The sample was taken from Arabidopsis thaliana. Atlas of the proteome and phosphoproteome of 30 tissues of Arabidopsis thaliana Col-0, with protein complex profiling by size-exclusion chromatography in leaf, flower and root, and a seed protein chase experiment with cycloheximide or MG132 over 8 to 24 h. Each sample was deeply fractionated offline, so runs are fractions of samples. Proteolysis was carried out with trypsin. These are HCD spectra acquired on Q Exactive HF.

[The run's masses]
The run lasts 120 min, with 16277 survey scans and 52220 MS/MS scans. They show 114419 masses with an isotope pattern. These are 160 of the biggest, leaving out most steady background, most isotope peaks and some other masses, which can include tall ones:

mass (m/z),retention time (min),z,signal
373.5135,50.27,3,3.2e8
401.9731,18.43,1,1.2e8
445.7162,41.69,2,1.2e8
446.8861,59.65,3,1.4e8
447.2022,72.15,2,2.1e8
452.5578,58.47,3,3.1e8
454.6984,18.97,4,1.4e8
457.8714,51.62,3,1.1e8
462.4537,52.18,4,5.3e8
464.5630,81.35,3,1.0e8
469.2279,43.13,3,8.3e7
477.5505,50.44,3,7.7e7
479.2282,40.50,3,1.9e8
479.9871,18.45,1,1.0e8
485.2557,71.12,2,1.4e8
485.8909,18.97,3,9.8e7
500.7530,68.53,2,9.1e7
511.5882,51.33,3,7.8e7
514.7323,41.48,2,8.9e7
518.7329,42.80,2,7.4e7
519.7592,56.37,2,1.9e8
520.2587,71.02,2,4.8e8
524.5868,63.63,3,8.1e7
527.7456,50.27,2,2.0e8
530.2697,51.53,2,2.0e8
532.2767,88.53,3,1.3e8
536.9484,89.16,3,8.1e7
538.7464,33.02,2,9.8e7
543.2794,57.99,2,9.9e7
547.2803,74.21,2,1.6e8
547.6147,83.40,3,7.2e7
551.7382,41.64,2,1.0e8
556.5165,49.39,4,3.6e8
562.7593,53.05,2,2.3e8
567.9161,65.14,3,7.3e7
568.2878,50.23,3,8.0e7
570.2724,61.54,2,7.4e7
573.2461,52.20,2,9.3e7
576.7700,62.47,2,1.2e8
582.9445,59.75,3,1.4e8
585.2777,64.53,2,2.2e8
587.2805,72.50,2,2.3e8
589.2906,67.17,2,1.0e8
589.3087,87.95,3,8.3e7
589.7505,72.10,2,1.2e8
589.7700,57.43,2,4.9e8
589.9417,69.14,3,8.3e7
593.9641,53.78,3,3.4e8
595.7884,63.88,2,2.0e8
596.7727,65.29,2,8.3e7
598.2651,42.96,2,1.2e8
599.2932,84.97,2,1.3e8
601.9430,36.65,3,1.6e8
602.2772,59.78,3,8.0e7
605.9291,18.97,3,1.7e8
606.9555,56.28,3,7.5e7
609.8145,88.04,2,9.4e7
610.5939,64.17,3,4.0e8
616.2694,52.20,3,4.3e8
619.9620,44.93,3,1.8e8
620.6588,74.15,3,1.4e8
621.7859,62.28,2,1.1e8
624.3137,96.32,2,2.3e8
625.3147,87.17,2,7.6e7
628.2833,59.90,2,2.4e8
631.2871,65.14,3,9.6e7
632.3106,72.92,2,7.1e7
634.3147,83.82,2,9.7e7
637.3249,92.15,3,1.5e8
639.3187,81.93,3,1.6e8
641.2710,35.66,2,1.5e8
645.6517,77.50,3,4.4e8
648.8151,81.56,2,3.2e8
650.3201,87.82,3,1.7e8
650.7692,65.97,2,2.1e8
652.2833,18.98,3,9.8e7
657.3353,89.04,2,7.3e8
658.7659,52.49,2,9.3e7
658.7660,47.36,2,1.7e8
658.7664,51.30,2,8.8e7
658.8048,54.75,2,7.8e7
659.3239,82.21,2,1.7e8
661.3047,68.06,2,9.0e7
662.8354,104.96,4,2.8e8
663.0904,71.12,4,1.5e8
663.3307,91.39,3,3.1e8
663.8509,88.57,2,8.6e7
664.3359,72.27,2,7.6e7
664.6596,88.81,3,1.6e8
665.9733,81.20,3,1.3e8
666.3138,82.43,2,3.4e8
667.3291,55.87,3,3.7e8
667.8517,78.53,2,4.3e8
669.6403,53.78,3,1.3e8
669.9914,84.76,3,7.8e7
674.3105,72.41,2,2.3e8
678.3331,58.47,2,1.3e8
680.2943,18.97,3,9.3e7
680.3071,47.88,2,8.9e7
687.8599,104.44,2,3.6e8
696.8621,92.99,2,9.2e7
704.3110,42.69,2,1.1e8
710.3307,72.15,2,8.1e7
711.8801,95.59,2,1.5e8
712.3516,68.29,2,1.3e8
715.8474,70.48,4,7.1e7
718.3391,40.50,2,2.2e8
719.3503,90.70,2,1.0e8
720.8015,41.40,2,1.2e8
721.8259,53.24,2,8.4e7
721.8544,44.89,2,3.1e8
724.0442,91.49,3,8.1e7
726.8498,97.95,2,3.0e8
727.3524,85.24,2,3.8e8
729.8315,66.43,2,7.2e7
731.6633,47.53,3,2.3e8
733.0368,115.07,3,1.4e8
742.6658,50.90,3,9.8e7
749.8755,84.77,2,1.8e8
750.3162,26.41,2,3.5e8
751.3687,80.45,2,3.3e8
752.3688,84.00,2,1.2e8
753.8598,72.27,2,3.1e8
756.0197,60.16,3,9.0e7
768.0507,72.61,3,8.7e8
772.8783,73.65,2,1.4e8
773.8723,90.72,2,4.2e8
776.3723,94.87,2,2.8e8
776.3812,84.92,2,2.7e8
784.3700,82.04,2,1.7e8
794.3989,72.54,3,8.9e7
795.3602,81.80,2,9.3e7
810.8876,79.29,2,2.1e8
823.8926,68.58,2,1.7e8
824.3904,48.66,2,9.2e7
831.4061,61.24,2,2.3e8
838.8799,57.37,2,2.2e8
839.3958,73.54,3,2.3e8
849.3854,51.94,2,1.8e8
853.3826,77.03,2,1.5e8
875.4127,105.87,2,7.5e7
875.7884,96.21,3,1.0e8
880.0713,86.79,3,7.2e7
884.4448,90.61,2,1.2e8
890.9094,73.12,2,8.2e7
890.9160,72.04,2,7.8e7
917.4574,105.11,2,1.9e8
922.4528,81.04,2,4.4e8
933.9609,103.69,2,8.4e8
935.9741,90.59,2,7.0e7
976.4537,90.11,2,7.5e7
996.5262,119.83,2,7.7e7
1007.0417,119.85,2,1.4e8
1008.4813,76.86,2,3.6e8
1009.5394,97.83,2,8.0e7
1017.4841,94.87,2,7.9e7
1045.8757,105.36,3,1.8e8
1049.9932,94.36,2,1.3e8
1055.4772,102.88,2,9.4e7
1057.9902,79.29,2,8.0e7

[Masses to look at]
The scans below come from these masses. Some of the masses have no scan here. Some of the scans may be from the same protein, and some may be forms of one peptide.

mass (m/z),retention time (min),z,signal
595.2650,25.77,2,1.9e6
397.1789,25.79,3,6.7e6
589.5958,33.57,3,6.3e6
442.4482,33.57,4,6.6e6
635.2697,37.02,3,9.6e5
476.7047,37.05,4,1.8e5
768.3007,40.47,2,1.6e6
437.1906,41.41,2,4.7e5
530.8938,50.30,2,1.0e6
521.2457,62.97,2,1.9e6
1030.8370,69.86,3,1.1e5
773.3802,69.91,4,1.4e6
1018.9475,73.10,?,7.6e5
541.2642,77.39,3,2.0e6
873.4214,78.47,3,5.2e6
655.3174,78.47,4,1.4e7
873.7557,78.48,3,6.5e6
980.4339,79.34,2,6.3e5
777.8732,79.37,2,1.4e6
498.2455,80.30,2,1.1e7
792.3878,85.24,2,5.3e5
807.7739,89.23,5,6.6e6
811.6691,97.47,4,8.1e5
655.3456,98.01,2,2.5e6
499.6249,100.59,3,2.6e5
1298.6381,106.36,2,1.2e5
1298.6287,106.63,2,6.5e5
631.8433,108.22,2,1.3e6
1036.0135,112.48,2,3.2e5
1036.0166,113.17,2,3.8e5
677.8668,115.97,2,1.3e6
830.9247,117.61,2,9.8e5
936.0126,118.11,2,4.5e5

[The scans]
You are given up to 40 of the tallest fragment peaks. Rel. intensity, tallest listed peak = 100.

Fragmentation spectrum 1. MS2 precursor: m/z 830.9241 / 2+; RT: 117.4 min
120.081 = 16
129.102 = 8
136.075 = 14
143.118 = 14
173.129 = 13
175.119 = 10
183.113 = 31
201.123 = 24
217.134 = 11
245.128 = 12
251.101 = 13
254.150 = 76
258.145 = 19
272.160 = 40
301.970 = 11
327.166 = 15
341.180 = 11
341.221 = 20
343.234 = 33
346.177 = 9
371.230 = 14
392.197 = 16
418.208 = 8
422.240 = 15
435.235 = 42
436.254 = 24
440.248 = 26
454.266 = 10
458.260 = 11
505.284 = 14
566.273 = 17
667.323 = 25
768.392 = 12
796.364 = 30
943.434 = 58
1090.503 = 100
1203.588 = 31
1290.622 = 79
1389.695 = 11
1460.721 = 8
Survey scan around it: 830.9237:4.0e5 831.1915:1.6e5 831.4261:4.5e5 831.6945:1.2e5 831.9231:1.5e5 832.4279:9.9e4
Assignment: ISAVSIFFETMPYR (0.99)
Protein: Serine hydroxymethyltransferase 1, mitochondrial (SHM1, Q9SZJ5) (or a close relative)
Annotated peaks:
immonium F 120.081
immonium Y 136.075
a2 173.129
y1 175.119
b2-H2O 183.113
b2 201.123
b3-H2O 254.150
int(SAV) 258.145
b3 272.160
a4 343.234
b4 371.230
y3-NH3 418.208
y3 435.235
b5-H2O 440.248
b5 458.260
y4 566.273
y5 667.323
y6 796.364
y7 943.434
y8 1090.503
y9 1203.588
y10 1290.622
y11 1389.695
y12 1460.721

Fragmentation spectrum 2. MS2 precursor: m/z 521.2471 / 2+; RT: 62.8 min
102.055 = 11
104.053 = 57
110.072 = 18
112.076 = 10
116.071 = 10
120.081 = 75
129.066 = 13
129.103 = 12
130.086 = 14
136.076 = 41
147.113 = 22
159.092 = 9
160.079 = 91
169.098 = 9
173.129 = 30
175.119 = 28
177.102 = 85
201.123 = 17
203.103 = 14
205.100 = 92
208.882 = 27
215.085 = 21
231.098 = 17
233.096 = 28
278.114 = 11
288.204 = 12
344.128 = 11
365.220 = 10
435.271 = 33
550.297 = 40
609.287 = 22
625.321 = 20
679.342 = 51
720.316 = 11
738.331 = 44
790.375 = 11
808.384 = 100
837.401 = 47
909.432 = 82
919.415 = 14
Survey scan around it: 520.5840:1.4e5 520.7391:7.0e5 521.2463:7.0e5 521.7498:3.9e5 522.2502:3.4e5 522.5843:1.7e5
Assignment: GFVEEDFAK (0.99)
Protein: Serine hydroxymethyltransferase 1, mitochondrial (SHM1, Q9SZJ5)
Annotated peaks:
immonium E 102.055
immonium F 120.081
y1-H2O 129.103
y1-NH3 130.086
y1 147.113
a2 177.102
y2-NH3 201.123
b2 205.100
y3 365.220
y5 609.287
y6-H2O 720.316
y6 738.331
y7 837.401

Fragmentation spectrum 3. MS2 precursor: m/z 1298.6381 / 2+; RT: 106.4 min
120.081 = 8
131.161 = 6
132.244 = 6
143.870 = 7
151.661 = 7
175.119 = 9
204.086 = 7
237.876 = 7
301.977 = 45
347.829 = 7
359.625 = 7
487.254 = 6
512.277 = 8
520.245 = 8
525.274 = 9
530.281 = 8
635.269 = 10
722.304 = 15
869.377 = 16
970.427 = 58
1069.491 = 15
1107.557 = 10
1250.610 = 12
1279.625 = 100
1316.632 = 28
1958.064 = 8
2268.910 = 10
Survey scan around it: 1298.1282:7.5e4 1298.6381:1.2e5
Assignment: TLSIDLDEDSNLPIVTFSDNSGSR as its M+1 isotope (0.90)
Protein: Probable serine/threonine-protein kinase WNK6 (WNK6, Q8S8Y8)
Annotated peaks:
immonium F 120.081
y1 175.119
b5-H2O 512.277
y5 520.245
b5 530.281
y6 635.269
y7 722.304
y8 869.377
y9 970.427
y10 1069.491
y12 1279.625
b12 1316.632

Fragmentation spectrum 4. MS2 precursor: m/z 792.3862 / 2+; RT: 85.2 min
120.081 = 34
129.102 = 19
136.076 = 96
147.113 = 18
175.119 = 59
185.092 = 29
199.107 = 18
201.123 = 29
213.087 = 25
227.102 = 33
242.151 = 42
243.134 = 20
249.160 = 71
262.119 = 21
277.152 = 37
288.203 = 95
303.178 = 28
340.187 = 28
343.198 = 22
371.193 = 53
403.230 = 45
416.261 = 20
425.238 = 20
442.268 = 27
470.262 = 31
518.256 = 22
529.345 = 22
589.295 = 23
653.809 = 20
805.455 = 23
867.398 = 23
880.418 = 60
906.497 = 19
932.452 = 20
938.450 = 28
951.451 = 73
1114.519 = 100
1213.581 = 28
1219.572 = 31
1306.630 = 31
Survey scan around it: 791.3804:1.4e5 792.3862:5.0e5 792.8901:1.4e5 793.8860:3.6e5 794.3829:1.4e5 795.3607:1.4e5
Assignment: AGLEVYASGFAN[Deamidated]DLR (0.99)
Protein: Glycerophosphodiester phosphodiesterase GDPDL6 (GDPDL6, Q9FGT9) (or a close relative)
Annotated peaks:
immonium F 120.081
immonium Y 136.076
y1 175.119
b3 242.151
int(LE) 243.134
y2 288.203
a4 343.198
b4 371.193
y3 403.230
a5 442.268
b5 470.262
y4 518.256
y5 589.295
y8 880.418
y9 951.451
y10 1114.519
y11 1213.581

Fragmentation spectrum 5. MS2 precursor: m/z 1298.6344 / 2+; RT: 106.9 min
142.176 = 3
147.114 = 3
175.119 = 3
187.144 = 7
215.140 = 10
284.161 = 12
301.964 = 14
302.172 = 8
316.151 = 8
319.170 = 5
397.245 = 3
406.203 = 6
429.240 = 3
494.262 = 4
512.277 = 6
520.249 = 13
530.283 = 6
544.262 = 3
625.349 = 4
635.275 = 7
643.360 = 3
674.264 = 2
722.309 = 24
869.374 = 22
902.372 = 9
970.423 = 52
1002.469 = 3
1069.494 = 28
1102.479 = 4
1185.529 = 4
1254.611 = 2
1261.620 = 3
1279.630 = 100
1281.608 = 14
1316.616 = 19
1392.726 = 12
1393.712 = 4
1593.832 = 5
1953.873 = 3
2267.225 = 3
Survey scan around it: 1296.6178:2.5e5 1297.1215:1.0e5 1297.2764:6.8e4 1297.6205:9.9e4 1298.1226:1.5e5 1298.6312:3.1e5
Assignment: TLSIDLDEDSNLPIVTFSDNSGSR as its M+1 isotope (0.99)
Protein: Probable serine/threonine-protein kinase WNK6 (WNK6, Q8S8Y8)
Annotated peaks:
y1 175.119
a2 187.144
b2 215.140
b3-H2O 284.161
b3 302.172
int(SID) 316.151
y3 319.170
b4-H2O 397.245
y4 406.203
b5-H2O 512.277
y5 520.249
b5 530.283
b6-H2O 625.349
y6 635.275
b6 643.360
y7 722.309
y8 869.374
y9 970.423
b9 1002.469
y10 1069.494
b11-H2O 1185.529
y12-H2O 1261.620
y12 1279.630
b12 1316.616
y13 1392.726

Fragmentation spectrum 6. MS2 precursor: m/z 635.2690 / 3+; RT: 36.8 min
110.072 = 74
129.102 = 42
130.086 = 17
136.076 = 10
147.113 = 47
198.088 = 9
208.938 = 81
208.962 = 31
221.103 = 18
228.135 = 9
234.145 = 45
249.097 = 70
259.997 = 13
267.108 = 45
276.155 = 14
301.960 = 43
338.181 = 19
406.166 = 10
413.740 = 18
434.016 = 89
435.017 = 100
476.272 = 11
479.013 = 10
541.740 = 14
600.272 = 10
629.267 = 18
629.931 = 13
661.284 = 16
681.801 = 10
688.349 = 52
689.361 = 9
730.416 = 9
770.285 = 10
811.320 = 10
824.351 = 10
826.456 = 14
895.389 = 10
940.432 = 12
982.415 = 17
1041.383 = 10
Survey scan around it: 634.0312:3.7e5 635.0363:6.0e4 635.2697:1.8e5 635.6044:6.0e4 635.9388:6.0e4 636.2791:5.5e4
Assignment: EHM[Oxidation]QYC[Carbamidomethyl]VDHPDEISK (0.99)
Protein: Vesicle-associated membrane protein 725 (VAMP725, O48850)
Annotated peaks:
immonium H 110.072
y1-H2O 129.102
y1-NH3 130.086
immonium Y 136.076
y1 147.113
y2 234.145
b2-H2O 249.097
b2 267.108
y4 476.272
y10²⁺ 600.272
precursor-H2O³⁺ 629.267
y11²⁺ 681.801
y6 688.349
b12-H2O²⁺ 770.285
y8 940.432

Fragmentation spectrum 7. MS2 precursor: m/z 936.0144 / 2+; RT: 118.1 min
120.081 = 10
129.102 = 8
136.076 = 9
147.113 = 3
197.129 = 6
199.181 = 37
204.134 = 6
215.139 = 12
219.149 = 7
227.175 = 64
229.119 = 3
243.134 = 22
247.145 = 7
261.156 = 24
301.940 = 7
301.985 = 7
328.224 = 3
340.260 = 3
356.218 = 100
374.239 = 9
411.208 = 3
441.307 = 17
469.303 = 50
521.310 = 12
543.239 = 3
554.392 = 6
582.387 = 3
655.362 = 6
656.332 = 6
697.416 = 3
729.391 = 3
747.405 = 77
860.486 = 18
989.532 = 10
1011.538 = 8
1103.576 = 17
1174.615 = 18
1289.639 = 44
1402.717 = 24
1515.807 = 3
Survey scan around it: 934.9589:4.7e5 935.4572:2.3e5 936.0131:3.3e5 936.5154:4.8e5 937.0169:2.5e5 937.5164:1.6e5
Assignment: LLEIIDANELPEFLGGK (0.99)
Protein: Phosphatidylinositol/phosphatidylcholine transfer protein SFH2 (SFH2, F4JVA9)
Annotated peaks:
immonium F 120.081
y1-H2O 129.102
y1 147.113
a2 199.181
y2 204.134
int(LE-CO) 215.139
b2 227.175
int(ID) 229.119
int(LE) 243.134
y3 261.156
a3 328.224
b3 356.218
y4 374.239
a4 441.307
b4 469.303
y5 521.310
a5 554.392
b5 582.387
b6 697.416
y7-H2O 729.391
y7 747.405
y8 860.486
y9 989.532
b9 1011.538
y10 1103.576
y11 1174.615
y12 1289.639
y13 1402.717
y14 1515.807

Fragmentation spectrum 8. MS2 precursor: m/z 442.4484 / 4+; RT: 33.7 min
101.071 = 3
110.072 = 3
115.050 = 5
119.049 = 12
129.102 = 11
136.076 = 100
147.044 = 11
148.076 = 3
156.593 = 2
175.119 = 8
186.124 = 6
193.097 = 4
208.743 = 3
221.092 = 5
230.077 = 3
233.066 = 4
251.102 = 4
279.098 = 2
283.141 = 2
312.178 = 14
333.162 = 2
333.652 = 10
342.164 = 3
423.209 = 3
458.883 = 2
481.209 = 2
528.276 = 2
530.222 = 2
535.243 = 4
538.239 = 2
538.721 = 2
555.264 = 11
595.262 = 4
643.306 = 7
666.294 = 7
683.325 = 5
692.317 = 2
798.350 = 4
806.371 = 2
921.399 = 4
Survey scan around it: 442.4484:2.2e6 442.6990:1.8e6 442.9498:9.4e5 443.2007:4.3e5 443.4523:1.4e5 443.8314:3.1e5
Assignment: YGGDGKLDYDQNEHR (0.99)
Protein: Alpha-amylase 1 (AMY1, Q8VZ56)
Annotated peaks:
immonium Q 101.071
immonium H 110.072
int(GG) 115.050
immonium Y 136.076
y2²⁺ 156.593
y1 175.119
int(GK) 186.124
a2 193.097
b2 221.092
int(GGD) 230.077
int(DY-CO) 251.102
int(DY) 279.098
y2 312.178
y5-H2O²⁺ 333.162
y5-NH3²⁺ 333.652
y5²⁺ 342.164
y3-H2O 423.209
y11³⁺ 458.883
y7²⁺ 481.209
y14³⁺ 535.243
y4-NH3 538.239
y8²⁺ 538.721
y4 555.264
y9²⁺ 595.262
y5-NH3 666.294
y5 683.325
y6 798.350
b8 806.371

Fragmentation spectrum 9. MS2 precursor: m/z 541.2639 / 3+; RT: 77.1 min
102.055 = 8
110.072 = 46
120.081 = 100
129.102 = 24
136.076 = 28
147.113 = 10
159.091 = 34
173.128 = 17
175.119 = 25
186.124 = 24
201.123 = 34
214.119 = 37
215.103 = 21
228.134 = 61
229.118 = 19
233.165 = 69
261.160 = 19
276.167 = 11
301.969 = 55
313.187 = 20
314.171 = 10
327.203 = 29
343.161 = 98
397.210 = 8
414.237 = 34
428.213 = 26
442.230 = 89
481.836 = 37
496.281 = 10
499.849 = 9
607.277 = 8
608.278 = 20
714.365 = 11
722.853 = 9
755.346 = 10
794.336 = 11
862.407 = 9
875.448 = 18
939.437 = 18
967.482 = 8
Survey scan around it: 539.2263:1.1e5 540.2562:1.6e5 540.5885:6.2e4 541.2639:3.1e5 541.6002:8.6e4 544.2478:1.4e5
Assignment: IFGDLHGQFGDLM[Oxidation]R (0.90)
Protein: Serine/threonine-protein phosphatase BSL2 (BSL2, Q9SJF0) (or a close relative)
Annotated peaks:
immonium H 110.072
immonium F 120.081
y1 175.119
a2 233.165
b2 261.160
y5 607.277
y8 939.437

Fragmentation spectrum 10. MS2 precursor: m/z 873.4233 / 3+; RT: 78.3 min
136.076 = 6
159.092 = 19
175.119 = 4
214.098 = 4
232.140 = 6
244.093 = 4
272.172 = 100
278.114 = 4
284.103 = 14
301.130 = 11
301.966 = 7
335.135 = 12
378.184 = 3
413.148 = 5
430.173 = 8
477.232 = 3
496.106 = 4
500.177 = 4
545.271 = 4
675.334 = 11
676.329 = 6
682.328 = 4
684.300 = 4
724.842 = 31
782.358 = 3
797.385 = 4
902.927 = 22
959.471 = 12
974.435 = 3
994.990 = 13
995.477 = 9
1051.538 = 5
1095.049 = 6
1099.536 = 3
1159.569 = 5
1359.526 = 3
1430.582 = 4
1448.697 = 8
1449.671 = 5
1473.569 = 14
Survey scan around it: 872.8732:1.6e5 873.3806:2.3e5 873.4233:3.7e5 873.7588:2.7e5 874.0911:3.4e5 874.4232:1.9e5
Assignment: WNESLALGAIDPHDSLSHPTGASDK (0.99)
Protein: TBCC domain-containing protein 1 (AT9943_LOCUS9212, A0A7G2ED75)
Annotated peaks:
immonium W 159.092
int(NE) 244.093
b2-NH3 284.103
b2 301.130
b3-NH3 413.148
b3 430.173
y5 477.232
b4-NH3 500.177
y7 675.334
b6-NH3 684.300
y14²⁺ 724.842
y15²⁺ 782.358
b7-NH3 797.385
y18²⁺ 902.927
y19²⁺ 959.471
y20²⁺ 994.990
y10-NH3 995.477
y21²⁺ 1051.538
y22²⁺ 1095.049
y11 1099.536
y23²⁺ 1159.569

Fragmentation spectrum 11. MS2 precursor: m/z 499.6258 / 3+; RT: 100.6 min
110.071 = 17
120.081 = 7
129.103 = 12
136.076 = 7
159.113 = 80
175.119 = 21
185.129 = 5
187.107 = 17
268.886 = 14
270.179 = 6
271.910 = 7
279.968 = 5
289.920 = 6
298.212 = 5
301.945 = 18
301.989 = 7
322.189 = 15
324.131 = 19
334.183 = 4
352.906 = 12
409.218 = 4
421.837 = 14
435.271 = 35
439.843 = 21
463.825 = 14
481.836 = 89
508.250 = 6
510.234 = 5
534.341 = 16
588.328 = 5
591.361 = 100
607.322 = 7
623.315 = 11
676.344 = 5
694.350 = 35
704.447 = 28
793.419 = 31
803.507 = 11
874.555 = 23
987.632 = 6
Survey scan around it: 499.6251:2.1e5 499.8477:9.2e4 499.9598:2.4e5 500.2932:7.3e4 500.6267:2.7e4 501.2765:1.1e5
Assignment: SVEGHLAVIGVLFR (0.99)
Protein: Alpha carbonic anhydrase 3 (ACA3, Q9FYE3)
Annotated peaks:
immonium H 110.071
immonium F 120.081
a2 159.113
y1 175.119
int(LA) 185.129
b2 187.107
int(VIG) 270.179
y2 322.189
int(EGH) 324.131
y3 435.271
b5 510.234
y4 534.341
y5 591.361
b6 623.315
b7-H2O 676.344
b7 694.350
y6 704.447
b8 793.419
y7 803.507
y8 874.555
y9 987.632

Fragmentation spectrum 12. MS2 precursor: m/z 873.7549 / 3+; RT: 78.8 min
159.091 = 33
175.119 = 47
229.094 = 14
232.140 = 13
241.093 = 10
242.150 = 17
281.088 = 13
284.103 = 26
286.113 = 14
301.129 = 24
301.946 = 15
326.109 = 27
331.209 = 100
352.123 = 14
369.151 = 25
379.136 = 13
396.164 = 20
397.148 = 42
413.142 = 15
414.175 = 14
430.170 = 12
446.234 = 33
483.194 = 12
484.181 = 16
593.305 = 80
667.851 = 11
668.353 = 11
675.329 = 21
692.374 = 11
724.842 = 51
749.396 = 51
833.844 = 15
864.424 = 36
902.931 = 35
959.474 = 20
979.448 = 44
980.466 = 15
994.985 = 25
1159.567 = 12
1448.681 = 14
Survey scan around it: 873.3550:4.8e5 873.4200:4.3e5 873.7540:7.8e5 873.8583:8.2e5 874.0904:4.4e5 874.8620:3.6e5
Assignment: WNESLALGAIDPHDSLSHPTGASDK as its M+1 isotope (0.90)
Protein: TBCC domain-containing protein 1 (AT9943_LOCUS9212, A0A7G2ED75)
Annotated peaks:
immonium W 159.091
int(ALG) 242.150
b2-NH3 284.103
b2 301.129
b3-NH3 413.142
b3 430.170
y7 675.329
y14²⁺ 724.842
y18²⁺ 902.931
y19²⁺ 959.474
y20²⁺ 994.985
y23²⁺ 1159.567
y14 1448.681

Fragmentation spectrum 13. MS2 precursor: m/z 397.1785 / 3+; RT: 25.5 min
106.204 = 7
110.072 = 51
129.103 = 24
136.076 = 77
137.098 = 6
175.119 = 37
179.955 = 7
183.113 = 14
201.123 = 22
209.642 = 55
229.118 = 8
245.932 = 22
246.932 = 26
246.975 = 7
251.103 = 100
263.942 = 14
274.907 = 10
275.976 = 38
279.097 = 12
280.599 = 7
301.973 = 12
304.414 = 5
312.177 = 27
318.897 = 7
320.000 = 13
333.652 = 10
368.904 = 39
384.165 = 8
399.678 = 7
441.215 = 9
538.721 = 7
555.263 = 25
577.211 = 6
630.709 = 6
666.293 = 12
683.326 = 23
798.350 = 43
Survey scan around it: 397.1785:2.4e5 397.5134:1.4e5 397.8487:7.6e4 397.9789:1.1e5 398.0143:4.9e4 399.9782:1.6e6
Relative to scan 8, this peptide measures about 577.25 Da lighter. Shared peaks include scan 8's y1, y2, y4, y5, y6 and y8²⁺. Moved by the same mass: scan 8's b8 to 229.118 (b2 here).
Assignment: LDYDQNEHR (0.99)
Protein: Alpha-amylase 1 (AMY1, Q8VZ56)
Annotated peaks:
immonium H 110.072
immonium Y 136.076
y1 175.119
a2 201.123
b2 229.118
int(DY-CO) 251.103
int(DY) 279.097
y2 312.177
y5-NH3²⁺ 333.652
y6²⁺ 399.678
y3 441.215
y8²⁺ 538.721
y4 555.263
y5-NH3 666.293
y5 683.326
y6 798.350

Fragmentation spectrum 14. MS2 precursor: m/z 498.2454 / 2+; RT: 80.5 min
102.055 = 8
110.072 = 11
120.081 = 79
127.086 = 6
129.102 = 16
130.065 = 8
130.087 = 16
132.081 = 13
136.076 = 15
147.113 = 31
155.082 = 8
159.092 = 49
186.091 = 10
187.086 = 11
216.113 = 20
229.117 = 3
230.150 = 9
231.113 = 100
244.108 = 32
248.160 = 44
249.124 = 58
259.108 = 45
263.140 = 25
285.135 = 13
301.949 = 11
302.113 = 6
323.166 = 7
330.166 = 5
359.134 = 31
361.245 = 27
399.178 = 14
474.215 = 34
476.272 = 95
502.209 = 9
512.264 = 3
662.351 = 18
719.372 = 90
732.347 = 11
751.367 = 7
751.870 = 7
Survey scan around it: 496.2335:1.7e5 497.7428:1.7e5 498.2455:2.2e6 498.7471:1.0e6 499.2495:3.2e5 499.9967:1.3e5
Assignment: EFGWDLTK (0.99)
Protein: Alpha carbonic anhydrase 3 (ACA3, Q9FYE3)
Annotated peaks:
a1 102.055
immonium F 120.081
y1-H2O 129.102
y1-NH3 130.087
y1 147.113
immonium W 159.092
int(GW-CO) 216.113
int(DL) 229.117
y2-H2O 230.150
int(GW) 244.108
y2 248.160
a2 249.124
b2-H2O 259.108
int(WD) 302.113
y5-NH3²⁺ 323.166
int(DLT) 330.166
int(GWD) 359.134
y3 361.245
y4 476.272
b4-H2O 502.209
y5 662.351
y6 719.372

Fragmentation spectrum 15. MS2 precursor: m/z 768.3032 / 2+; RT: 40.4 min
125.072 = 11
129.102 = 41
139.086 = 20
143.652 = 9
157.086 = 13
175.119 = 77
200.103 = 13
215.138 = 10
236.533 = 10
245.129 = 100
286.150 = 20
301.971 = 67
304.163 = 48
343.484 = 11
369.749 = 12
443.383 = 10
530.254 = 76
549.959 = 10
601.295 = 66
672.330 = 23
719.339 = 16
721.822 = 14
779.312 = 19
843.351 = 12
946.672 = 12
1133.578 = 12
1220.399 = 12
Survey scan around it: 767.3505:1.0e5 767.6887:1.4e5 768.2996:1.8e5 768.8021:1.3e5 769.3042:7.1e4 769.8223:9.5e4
Assignment: KVSYFSDESDDED (0.60)
Protein: U11/U12 small nuclear ribonucleoprotein 31 kDa protein (SNRNP31, Q9CAE4), if the peptide is right
Annotated peaks: none

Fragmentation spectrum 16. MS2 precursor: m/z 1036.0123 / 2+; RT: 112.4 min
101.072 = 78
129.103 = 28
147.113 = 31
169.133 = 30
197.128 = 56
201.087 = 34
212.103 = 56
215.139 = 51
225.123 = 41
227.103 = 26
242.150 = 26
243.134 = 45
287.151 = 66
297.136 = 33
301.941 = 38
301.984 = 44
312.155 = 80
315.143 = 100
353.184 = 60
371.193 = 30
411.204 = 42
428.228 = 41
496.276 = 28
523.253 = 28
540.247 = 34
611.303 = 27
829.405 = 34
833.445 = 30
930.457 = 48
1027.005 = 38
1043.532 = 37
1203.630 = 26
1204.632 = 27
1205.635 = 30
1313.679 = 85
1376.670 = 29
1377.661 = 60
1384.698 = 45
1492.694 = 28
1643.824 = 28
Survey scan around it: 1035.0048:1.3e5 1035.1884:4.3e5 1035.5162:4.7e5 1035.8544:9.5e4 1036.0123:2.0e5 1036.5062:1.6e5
Assignment: QWIEEAGGGVLTAFDFTTK as its M+1 isotope (0.99)
Protein: Alpha-amylase 1 (AMY1, Q8VZ56)
Annotated peaks:
a1 101.072
y1-H2O 129.103
y1 147.113
int(LT-H2O) 197.128
int(EA) 201.087
int(LT) 215.139
int(IE-H2O) 225.123
int(IE) 243.134
a2 287.151
b2-H2O 297.136
b2 315.143
b3-NH3 411.204
b3 428.228
y4 496.276
b4-NH3 540.247
y5 611.303
y7 829.405
y8 930.457
precursor-NH3²⁺ 1027.005
y9 1043.532
y13 1313.679
y14 1384.698

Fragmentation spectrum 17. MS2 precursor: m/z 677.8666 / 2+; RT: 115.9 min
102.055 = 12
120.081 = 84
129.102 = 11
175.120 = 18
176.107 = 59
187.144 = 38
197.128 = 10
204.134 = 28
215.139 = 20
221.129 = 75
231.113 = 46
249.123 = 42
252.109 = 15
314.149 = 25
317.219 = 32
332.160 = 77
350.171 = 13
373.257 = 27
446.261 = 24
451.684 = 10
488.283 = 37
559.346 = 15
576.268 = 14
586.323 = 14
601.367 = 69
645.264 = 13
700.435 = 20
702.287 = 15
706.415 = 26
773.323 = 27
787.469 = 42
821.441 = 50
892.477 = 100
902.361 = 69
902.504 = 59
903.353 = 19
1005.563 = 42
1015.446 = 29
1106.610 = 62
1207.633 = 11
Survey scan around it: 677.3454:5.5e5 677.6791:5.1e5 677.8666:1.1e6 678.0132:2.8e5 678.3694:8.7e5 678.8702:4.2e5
Assignment: FTTLADFLELGK (0.99)
Protein: Glycerophosphodiester phosphodiesterase GDPDL6 (GDPDL6, Q9FGT9)
Annotated peaks:
immonium E 102.055
immonium F 120.081
y1-H2O 129.102
int(TL-CO) 187.144
int(TL-H2O) 197.128
y2 204.134
int(TL) 215.139
a2 221.129
b2-H2O 231.113
b2 249.123
y3 317.219
b3-H2O 332.160
b3 350.171
y4 446.261
y5 559.346
y6 706.415
y7 821.441
y8 892.477
y9 1005.563
y10 1106.610

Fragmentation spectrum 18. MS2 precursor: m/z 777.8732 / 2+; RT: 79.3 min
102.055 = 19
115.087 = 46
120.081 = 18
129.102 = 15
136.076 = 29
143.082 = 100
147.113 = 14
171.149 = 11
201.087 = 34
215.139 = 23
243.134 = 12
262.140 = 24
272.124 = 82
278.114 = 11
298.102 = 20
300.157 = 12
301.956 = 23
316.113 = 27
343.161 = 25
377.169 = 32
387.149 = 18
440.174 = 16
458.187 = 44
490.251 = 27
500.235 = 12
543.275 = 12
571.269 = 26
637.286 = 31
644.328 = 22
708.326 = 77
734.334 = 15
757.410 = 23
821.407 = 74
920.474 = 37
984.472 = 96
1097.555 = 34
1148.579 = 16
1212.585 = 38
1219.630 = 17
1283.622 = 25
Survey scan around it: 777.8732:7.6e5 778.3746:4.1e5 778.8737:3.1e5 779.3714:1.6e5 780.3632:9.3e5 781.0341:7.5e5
Assignment: AAEADLYLAM[Oxidation]IDDK (0.99)
Protein: Alpha-amylase 1 (AMY1, Q8VZ56)
Annotated peaks:
immonium E 102.055
a2 115.087
y1-H2O 129.102
immonium Y 136.076
b2 143.082
y1 147.113
int(AE) 201.087
y2 262.140
b3 272.124
int(EAD-H2O) 298.102
int(ADL) 300.157
int(EAD) 316.113
b4 343.161
y3 377.169
int(AEAD) 387.149
b5-H2O 440.174
b5 458.187
y4 490.251
a6 543.275
b6 571.269
y5 637.286
y6-CH4SO 644.328
y6 708.326
b7 734.334
y7-CH4SO 757.410
y7 821.407
y8-CH4SO 920.474
y8 984.472
y9 1097.555
y10-CH4SO 1148.579
y10 1212.585
y11 1283.622

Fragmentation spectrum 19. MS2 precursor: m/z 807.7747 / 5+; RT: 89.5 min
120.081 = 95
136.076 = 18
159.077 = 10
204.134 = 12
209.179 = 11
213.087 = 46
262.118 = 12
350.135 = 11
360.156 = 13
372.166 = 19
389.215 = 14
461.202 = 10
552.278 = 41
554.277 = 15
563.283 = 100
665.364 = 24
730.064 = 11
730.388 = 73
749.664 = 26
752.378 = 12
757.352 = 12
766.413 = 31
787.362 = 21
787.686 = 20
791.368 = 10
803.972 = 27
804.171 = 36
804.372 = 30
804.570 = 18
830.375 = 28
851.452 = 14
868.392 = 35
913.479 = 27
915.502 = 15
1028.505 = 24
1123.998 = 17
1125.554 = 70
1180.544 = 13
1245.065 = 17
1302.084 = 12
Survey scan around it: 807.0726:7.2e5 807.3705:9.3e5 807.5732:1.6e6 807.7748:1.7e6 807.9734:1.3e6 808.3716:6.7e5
Assignment: unassigned

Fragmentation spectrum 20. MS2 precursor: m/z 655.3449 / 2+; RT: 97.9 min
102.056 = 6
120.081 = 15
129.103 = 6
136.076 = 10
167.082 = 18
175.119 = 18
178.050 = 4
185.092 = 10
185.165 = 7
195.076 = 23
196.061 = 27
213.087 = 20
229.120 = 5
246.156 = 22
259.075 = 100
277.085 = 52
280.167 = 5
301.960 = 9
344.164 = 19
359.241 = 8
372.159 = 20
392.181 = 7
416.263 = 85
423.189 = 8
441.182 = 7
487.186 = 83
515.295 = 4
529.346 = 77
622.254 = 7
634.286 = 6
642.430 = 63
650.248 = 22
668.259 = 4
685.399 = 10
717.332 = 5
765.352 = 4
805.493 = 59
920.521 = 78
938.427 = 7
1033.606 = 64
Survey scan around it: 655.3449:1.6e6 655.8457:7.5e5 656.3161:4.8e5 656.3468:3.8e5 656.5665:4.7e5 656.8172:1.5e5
Assignment: EM[Oxidation]IDYLLGLAR (0.99)
Protein: Enoyl-[acyl-carrier-protein] reductase, mitochondrial (At3g45770, Q8LCU7)
Annotated peaks:
a1 102.056
immonium Y 136.076
y1 175.119
b2-CH4SO 213.087
int(ID) 229.120
y2 246.156
b2-H2O 259.075
b2 277.085
y3 359.241
b3-H2O 372.159
int(IDY) 392.181
y4 416.263
b4-H2O 487.186
y5 529.346
y6 642.430
b5-H2O 650.248
b5 668.259
y7 805.493
y8 920.521
y9 1033.606

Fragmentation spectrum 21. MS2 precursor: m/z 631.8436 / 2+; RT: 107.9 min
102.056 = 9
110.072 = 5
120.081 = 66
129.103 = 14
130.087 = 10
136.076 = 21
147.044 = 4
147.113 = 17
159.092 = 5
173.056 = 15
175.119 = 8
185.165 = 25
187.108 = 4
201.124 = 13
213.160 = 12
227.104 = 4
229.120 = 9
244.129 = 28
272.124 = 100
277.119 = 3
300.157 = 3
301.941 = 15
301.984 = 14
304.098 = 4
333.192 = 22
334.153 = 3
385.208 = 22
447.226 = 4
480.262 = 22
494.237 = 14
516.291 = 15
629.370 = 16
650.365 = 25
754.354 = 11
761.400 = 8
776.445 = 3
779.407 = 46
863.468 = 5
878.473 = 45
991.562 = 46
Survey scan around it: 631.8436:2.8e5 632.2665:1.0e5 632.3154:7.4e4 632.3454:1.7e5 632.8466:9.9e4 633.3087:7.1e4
Assignment: DGVLVEGLFWK (0.99)
Protein: Signal peptidase complex subunit 2 (At2g39960, P58684)
Annotated peaks:
immonium E 102.056
immonium F 120.081
y1-H2O 129.103
y1-NH3 130.087
y1 147.113
immonium W 159.092
b2 173.056
int(VL-CO) 185.165
int(VE-CO) 201.124
int(VL) 213.160
int(VE) 229.120
a3 244.129
b3 272.124
int(EGL) 300.157
y2 333.192
int(FW) 334.153
b4 385.208
int(EGLF) 447.226
y3 480.262
y5 650.365
y6-H2O 761.400
y6 779.407
y7 878.473
y8 991.562

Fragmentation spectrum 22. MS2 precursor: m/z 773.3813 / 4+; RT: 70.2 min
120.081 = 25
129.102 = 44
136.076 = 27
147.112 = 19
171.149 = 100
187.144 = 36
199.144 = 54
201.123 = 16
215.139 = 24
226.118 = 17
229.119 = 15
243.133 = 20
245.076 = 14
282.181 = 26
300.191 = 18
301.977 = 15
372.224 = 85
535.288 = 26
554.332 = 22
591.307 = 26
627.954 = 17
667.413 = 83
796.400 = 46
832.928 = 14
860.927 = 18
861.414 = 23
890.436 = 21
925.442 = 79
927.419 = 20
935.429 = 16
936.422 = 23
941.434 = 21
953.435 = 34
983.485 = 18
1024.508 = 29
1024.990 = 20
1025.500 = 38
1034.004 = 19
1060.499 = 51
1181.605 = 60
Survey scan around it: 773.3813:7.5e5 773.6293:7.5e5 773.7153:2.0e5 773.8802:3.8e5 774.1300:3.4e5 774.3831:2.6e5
Assignment: LKGSPAIPGDKDEDGLADEGTVEFNYPQK (0.90)
Protein: Cellulose synthase A catalytic subunit 3 [UDP-forming] (CESA3, Q941L0)
Annotated peaks:
immonium F 120.081
y1-H2O 129.102
immonium Y 136.076
y1 147.112
int(TV) 201.123
int(PQ) 226.118
int(VE) 229.119
int(DE) 245.076
b3-NH3 282.181
y3 372.224
y4 535.288
b6 554.332
b7 667.413
y6 796.400
b17²⁺ 832.928
b18²⁺ 890.436
y7 925.442
b20²⁺ 983.485
y8 1024.508
b21-H2O²⁺ 1024.990
b21-H2O²⁺ isotope 1025.500
b21²⁺ 1034.004

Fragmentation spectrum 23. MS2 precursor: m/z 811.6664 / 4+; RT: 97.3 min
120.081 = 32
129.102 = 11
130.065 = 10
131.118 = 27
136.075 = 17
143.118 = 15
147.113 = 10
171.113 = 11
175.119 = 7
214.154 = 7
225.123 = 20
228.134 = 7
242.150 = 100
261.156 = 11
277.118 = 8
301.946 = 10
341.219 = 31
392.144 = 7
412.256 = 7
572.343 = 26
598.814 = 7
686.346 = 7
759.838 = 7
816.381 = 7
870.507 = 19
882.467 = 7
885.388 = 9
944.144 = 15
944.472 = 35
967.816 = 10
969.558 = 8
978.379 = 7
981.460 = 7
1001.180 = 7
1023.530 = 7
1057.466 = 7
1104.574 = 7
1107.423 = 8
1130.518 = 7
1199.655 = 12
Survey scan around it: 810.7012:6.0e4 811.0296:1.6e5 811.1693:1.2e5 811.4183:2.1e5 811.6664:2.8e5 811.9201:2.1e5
Assignment: LQVAPYN[Deamidated]TFYSHLEEHITEVGIQPTINK as its M+1 isotope (0.65); else LQVAPYNTFYSHLEEHITEVGIQPTINK as its M+2 isotope (0.25)
Protein: TBCC domain-containing protein 1 (AT9943_LOCUS9212, A0A7G2ED75)
Annotated peaks, assuming the first:
immonium F 120.081
y1-H2O 129.102
immonium Y 136.075
int(VA-CO) 143.118
y1 147.113
int(VA) 171.113
a2 214.154
b2-NH3 225.123
int(QV) 228.134
b2 242.150
y2 261.156
b3 341.219
b4 412.256
y5 572.343
y8 870.507
y24³⁺ 944.472
y26³⁺ 1001.180
y19²⁺ 1104.574
y11 1199.655

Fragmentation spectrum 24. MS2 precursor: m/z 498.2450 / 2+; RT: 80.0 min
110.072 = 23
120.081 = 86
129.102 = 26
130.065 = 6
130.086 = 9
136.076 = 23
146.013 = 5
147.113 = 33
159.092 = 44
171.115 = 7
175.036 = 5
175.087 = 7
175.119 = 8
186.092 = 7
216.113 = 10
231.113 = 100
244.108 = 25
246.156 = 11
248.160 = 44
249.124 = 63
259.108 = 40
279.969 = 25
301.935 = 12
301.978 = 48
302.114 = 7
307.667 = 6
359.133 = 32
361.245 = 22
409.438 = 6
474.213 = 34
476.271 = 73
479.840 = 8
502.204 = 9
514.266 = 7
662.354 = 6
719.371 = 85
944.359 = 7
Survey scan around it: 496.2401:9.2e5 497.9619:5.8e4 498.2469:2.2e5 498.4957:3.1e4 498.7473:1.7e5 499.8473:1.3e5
The same precursor as scan 14. The peaks in common include that scan's y1, y2, y3, y4, y5 and y6.
Assignment: EFGWDLTK (0.99)
Protein: Alpha carbonic anhydrase 3 (ACA3, Q9FYE3)
Annotated peaks:
immonium F 120.081
y1-H2O 129.102
y1-NH3 130.086
y1 147.113
immonium W 159.092
int(GW-CO) 216.113
int(GW) 244.108
y2 248.160
a2 249.124
b2-H2O 259.108
int(WD) 302.114
int(GWD) 359.133
y3 361.245
y4 476.271
b4-H2O 502.204
y5 662.354
y6 719.371

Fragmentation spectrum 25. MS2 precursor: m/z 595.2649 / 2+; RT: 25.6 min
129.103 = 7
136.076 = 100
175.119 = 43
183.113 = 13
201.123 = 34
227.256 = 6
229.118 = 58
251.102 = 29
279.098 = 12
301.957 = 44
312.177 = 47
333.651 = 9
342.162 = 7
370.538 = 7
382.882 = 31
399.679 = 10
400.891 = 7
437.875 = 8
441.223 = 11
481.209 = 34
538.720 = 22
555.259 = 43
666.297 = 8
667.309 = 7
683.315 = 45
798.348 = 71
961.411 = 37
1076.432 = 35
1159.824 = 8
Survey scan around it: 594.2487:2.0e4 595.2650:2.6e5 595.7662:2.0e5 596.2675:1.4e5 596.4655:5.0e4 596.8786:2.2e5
The same neutral mass as scan 13, at another charge and at about the same time. The peaks in common include scan 13's y1, y2, y3, y4, y5, y6, y6²⁺ and y8²⁺.
Assignment: LDYDQNEHR (0.99)
Protein: Alpha-amylase 1 (AMY1, Q8VZ56)
Annotated peaks:
immonium Y 136.076
y1 175.119
a2 201.123
b2 229.118
int(DY-CO) 251.102
int(DY) 279.098
y2 312.177
y5-NH3²⁺ 333.651
y5²⁺ 342.162
y6²⁺ 399.679
y3 441.223
y7²⁺ 481.209
y8²⁺ 538.720
y4 555.259
y5-NH3 666.297
y5 683.315
y6 798.348
y7 961.411
y8 1076.432

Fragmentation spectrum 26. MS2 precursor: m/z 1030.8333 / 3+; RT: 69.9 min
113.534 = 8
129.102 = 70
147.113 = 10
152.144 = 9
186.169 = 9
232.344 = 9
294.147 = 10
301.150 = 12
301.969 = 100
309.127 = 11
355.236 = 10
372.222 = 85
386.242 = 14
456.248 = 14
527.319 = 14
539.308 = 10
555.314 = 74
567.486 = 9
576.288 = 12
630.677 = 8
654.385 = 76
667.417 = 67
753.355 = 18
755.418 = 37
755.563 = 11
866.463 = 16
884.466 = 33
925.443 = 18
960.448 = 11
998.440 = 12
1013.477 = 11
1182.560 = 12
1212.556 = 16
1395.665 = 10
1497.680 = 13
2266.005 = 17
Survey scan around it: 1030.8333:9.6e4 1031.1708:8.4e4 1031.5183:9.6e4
The same neutral mass as scan 22, in a different charge state and at about the same time. Recurring here: that scan's b7, y1, y3 and y7.
Assignment: LKGSPAIPGDKDEDGLADEGTVEFNYPQK (0.90)
Protein: Cellulose synthase A catalytic subunit 3 [UDP-forming] (CESA3, Q941L0)
Annotated peaks:
y1-H2O 129.102
y1 147.113
int(GDK) 301.150
y3 372.222
b4 386.242
b7 667.417
y7 925.443
y10 1182.560
y22²⁺ 1212.556
y13 1497.680

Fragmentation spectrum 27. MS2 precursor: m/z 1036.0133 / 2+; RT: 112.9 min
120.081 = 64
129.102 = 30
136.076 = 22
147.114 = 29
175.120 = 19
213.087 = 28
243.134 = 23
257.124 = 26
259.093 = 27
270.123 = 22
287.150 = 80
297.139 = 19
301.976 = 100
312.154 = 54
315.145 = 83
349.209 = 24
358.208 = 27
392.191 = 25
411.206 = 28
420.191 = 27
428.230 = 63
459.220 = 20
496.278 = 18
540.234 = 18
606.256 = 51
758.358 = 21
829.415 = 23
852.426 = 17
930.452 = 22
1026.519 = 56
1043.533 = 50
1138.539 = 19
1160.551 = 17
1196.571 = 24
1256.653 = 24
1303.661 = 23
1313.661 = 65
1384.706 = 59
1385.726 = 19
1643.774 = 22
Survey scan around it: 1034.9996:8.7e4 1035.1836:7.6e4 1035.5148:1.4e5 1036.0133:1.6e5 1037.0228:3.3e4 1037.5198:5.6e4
Assignment: QWIEEAGGGVLTAFDFTTK as its M+1 isotope (0.99)
Protein: Alpha-amylase 1 (AMY1, Q8VZ56)
Annotated peaks:
immonium F 120.081
y1-H2O 129.102
y1 147.114
int(IE) 243.134
int(EE) 259.093
a2 287.150
b2-H2O 297.139
b2 315.145
y3 349.209
b3-NH3 411.206
b3 428.230
y4 496.278
y6 758.358
y7 829.415
y8 930.452
precursor-H2O²⁺ 1026.519
y9 1043.533
y12 1256.653
y13 1313.661
y14 1384.706

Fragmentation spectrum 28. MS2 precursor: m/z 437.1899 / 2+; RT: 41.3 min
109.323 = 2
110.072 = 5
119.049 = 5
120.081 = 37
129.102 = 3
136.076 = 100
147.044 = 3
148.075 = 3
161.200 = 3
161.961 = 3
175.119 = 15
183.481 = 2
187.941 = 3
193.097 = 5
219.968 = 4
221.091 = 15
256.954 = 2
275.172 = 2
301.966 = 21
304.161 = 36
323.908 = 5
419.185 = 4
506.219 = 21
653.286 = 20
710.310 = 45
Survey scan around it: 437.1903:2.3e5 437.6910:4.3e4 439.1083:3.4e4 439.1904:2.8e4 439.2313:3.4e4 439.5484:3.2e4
Assignment: YGFSDER (0.99)
Protein: Serine/threonine-protein phosphatase BSL2 (BSL2, Q9SJF0) (or a close relative)
Annotated peaks:
immonium F 120.081
immonium Y 136.076
y1 175.119
a2 193.097
b2 221.091
y2 304.161
y3 419.185
y4 506.219
y5 653.286
y6 710.310

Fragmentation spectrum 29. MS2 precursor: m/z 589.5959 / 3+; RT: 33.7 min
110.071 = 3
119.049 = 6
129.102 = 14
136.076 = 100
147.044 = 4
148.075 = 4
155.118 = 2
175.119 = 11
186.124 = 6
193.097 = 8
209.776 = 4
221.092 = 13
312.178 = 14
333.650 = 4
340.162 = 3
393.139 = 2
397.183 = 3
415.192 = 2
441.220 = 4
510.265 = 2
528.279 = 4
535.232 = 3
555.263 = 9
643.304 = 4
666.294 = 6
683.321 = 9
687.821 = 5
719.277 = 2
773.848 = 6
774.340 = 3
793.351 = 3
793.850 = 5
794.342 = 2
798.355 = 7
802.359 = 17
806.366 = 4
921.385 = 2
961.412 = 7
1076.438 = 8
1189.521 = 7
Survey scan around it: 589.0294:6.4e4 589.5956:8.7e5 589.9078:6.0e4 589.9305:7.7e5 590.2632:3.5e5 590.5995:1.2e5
The same neutral mass as scan 8, at another charge and at about the same time. Recurring here: that scan's b2, b8, y1, y2, y4, y5 and y6.
Assignment: YGGDGKLDYDQNEHR (0.99)
Protein: Alpha-amylase 1 (AMY1, Q8VZ56)
Annotated peaks:
immonium H 110.071
immonium Y 136.076
y1 175.119
int(GK) 186.124
a2 193.097
b2 221.092
y2 312.178
y5-NH3²⁺ 333.650
b4 393.139
y3 441.220
y4 555.263
y5-NH3 666.294
y5 683.321
y11²⁺ 687.821
y13²⁺ 773.848
y14-H2O²⁺ 793.351
y14-NH3²⁺ 793.850
y6 798.355
y14²⁺ 802.359
b8 806.366
y7 961.412
y8 1076.438
y9 1189.521

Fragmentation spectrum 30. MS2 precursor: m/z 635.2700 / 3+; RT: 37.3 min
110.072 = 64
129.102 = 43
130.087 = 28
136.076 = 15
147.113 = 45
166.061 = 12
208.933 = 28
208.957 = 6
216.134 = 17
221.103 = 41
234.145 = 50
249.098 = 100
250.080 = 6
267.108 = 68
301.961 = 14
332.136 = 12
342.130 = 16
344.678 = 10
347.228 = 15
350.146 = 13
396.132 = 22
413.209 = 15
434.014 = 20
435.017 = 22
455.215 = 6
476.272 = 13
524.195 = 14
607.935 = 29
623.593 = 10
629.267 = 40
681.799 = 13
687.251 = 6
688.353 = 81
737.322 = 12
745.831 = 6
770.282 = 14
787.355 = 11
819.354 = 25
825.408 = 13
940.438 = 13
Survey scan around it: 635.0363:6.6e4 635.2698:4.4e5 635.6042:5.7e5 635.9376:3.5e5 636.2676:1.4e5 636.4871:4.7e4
The same precursor as scan 6. Recurring here: scan 6's b2, y1, y2, y4, y6, y8 and y11²⁺.
Assignment: EHM[Oxidation]QYC[Carbamidomethyl]VDHPDEISK (0.99)
Protein: Vesicle-associated membrane protein 725 (VAMP725, O48850)
Annotated peaks:
immonium H 110.072
y1-H2O 129.102
y1-NH3 130.087
immonium Y 136.076
y1 147.113
y2-H2O 216.134
y2 234.145
b2-H2O 249.098
b2 267.108
int(PDE) 342.130
y6²⁺ 344.678
y3 347.228
b3-CH4SO 350.146
b3-H2O 396.132
y7²⁺ 413.209
int(PDEI) 455.215
y4 476.272
b4-H2O 524.195
precursor-H2O³⁺ 629.267
y11²⁺ 681.799
b5-H2O 687.251
y6 688.353
y12-NH3²⁺ 737.322
y12²⁺ 745.831
b12-H2O²⁺ 770.282
y13-CH4SO²⁺ 787.355
y13²⁺ 819.354
y7 825.408
y8 940.438

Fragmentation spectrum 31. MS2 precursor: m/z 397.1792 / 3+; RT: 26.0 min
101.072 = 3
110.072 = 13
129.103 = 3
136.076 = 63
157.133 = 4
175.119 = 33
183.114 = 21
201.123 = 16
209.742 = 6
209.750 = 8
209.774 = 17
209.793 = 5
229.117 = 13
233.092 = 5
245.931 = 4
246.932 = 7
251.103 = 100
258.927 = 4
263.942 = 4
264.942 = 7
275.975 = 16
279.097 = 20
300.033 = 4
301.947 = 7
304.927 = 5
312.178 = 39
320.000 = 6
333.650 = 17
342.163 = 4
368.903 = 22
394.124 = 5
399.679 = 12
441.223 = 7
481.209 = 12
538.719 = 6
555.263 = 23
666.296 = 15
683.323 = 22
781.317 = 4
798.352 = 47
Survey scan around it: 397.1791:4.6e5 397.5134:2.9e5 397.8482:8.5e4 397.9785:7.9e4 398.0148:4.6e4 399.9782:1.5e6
Same neutral mass as scan 25, at another charge and at about the same time. Recurring here: scan 25's y3, y4, y5, y5²⁺, y6, y6²⁺, y7²⁺ and y8²⁺.
Assignment: LDYDQNEHR (0.99)
Protein: Alpha-amylase 1 (AMY1, Q8VZ56)
Annotated peaks:
immonium Q 101.072
immonium H 110.072
immonium Y 136.076
y1 175.119
a2 201.123
b2 229.117
int(DY-CO) 251.103
int(DY) 279.097
y2 312.178
y5-NH3²⁺ 333.650
y5²⁺ 342.163
int(DYD) 394.124
y6²⁺ 399.679
y3 441.223
y7²⁺ 481.209
y8²⁺ 538.719
y4 555.263
y5-NH3 666.296
y5 683.323
y6-NH3 781.317
y6 798.352

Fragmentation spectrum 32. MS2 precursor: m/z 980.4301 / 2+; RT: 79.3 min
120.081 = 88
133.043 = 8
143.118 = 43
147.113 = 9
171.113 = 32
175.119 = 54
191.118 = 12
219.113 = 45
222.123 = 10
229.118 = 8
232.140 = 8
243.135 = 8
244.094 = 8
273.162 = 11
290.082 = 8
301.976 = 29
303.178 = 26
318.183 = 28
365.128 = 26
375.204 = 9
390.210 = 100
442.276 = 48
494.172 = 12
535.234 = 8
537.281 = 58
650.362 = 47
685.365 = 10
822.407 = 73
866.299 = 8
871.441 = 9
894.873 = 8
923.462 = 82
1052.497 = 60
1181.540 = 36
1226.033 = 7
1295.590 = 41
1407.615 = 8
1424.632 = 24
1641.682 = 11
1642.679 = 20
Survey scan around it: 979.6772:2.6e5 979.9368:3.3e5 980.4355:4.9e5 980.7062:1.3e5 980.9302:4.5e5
Assignment: AVFGC[Carbamidomethyl]ENEETGDLFSQR as its M+1 isotope (0.99)
Protein: Peptidase A1 domain-containing protein (AN1_LOCUS24503, A0A654G816)
Annotated peaks:
immonium F 120.081
immonium C(cam) 133.043
a2 143.118
b2 171.113
y1 175.119
int(DL) 229.118
int(EN) 244.094
int(C[Carbamidomethyl]E) 290.082
y2 303.178
b3 318.183
int(FGC[Carbamidomethyl]) 365.128
b4 375.204
y3 390.210
int(FGC[Carbamidomethyl]E) 494.172
b5 535.234
y4 537.281
y5 650.362
y7 822.407
y15²⁺ 894.873
y8 923.462
y9 1052.497
y10 1181.540
y11 1295.590
y12-NH3 1407.615
y12 1424.632
y14 1641.682
y14 isotope 1642.679

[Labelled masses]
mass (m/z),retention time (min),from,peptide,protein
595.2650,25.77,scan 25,LDYDQNEHR,AMY1
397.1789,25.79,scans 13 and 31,LDYDQNEHR,AMY1
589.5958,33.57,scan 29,YGGDGKLDYDQNEHR,AMY1
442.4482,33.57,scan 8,YGGDGKLDYDQNEHR,AMY1
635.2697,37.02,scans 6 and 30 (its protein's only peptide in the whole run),EHM[Oxidation]QYC[Carbamidomethyl]VDHPDEISK,VAMP725 (rests on one peptide)
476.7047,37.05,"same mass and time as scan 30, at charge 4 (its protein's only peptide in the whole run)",EHM[Oxidation]QYC[Carbamidomethyl]VDHPDEISK,VAMP725 (rests on one peptide)
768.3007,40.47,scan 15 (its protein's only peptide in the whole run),KVSYFSDESDDED (uncertain),"SNRNP31, if the peptide is right (rests on one peptide)"
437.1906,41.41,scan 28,YGFSDER,BSL2 (or a close relative)
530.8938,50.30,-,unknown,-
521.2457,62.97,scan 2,GFVEEDFAK,SHM1
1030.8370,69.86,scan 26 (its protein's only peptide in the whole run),LKGSPAIPGDKDEDGLADEGTVEFNYPQK,CESA3 (rests on one peptide)
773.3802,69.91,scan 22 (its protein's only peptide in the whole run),LKGSPAIPGDKDEDGLADEGTVEFNYPQK,CESA3 (rests on one peptide)
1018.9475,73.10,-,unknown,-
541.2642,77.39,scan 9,IFGDLHGQFGDLM[Oxidation]R,BSL2 (or a close relative)
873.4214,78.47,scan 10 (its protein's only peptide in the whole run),WNESLALGAIDPHDSLSHPTGASDK,TBCC domain-containing protein 1 (A0A7G2ED75) (rests on one peptide)
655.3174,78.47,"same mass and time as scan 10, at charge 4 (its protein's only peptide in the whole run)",WNESLALGAIDPHDSLSHPTGASDK,TBCC domain-containing protein 1 (A0A7G2ED75) (rests on one peptide)
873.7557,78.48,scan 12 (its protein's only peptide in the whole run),WNESLALGAIDPHDSLSHPTGASDK as its M+1 isotope,TBCC domain-containing protein 1 (A0A7G2ED75) (rests on one peptide)
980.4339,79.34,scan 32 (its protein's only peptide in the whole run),AVFGC[Carbamidomethyl]ENEETGDLFSQR as its M+1 isotope,Peptidase A1 domain-containing protein (A0A654G816) (rests on one peptide)
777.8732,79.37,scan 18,AAEADLYLAM[Oxidation]IDDK,AMY1
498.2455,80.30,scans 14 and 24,EFGWDLTK,ACA3
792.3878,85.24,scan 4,AGLEVYASGFAN[Deamidated]DLR,GDPDL6 (or a close relative)
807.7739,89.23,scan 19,unknown,-
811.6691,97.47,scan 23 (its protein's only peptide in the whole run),LQVAPYN[Deamidated]TFYSHLEEHITEVGIQPTINK as its M+1 isotope (uncertain),TBCC domain-containing protein 1 (A0A7G2ED75) (rests on one peptide)
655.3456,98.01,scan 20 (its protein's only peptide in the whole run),EM[Oxidation]IDYLLGLAR,At3g45770 (rests on one peptide)
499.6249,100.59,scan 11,SVEGHLAVIGVLFR,ACA3
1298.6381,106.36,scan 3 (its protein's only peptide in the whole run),TLSIDLDEDSNLPIVTFSDNSGSR as its M+1 isotope,WNK6 (rests on one peptide)
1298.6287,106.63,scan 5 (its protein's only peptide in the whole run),TLSIDLDEDSNLPIVTFSDNSGSR as its M+1 isotope,WNK6 (rests on one peptide)
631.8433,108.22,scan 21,DGVLVEGLFWK,At2g39960
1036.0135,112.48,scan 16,QWIEEAGGGVLTAFDFTTK as its M+1 isotope,AMY1
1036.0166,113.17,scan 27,QWIEEAGGGVLTAFDFTTK as its M+1 isotope,AMY1
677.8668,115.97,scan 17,FTTLADFLELGK,GDPDL6
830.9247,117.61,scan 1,ISAVSIFFETMPYR,SHM1 (or a close relative)
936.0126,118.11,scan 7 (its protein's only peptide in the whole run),LLEIIDANELPEFLGGK,SFH2 (rests on one peptide)

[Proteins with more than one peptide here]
- Scans 1 and 2: 2 peptides of Serine hydroxymethyltransferase 1, mitochondrial (SHM1, Q9SZJ5). These scans cover residues 189-202 and 440-448 of its 517 residues. 1 of the peptides could also come from a close relative.
- Scans 4 and 17: 2 peptides of Glycerophosphodiester phosphodiesterase GDPDL6 (GDPDL6, Q9FGT9). These scans cover residues 286-300 and 470-481 of its 753 residues. 1 of the peptides could also come from a close relative.
- Scans 8, 13, 16, 18, 25, 27, 29 and 31: 4 peptides of Alpha-amylase 1 (AMY1, Q8VZ56). These scans cover residues 235-249, 254-272 and 376-389 of its 423 residues.
- Scans 9 and 28: 2 peptides of Serine/threonine-protein phosphatase BSL2 (BSL2, Q9SJF0). These scans cover residues 481-487 and 717-730 of its 1018 residues. Each could also come from a close relative.
- Scans 10, 12 and 23: 2 peptides of TBCC domain-containing protein 1 (AT9943_LOCUS9212, A0A7G2ED75). These scans cover residues 417-469 of its 575 residues.
- Scans 11, 14 and 24: 2 peptides of Alpha carbonic anhydrase 3 (ACA3, Q9FYE3). These scans cover residues 141-154 and 189-196 of its 277 residues.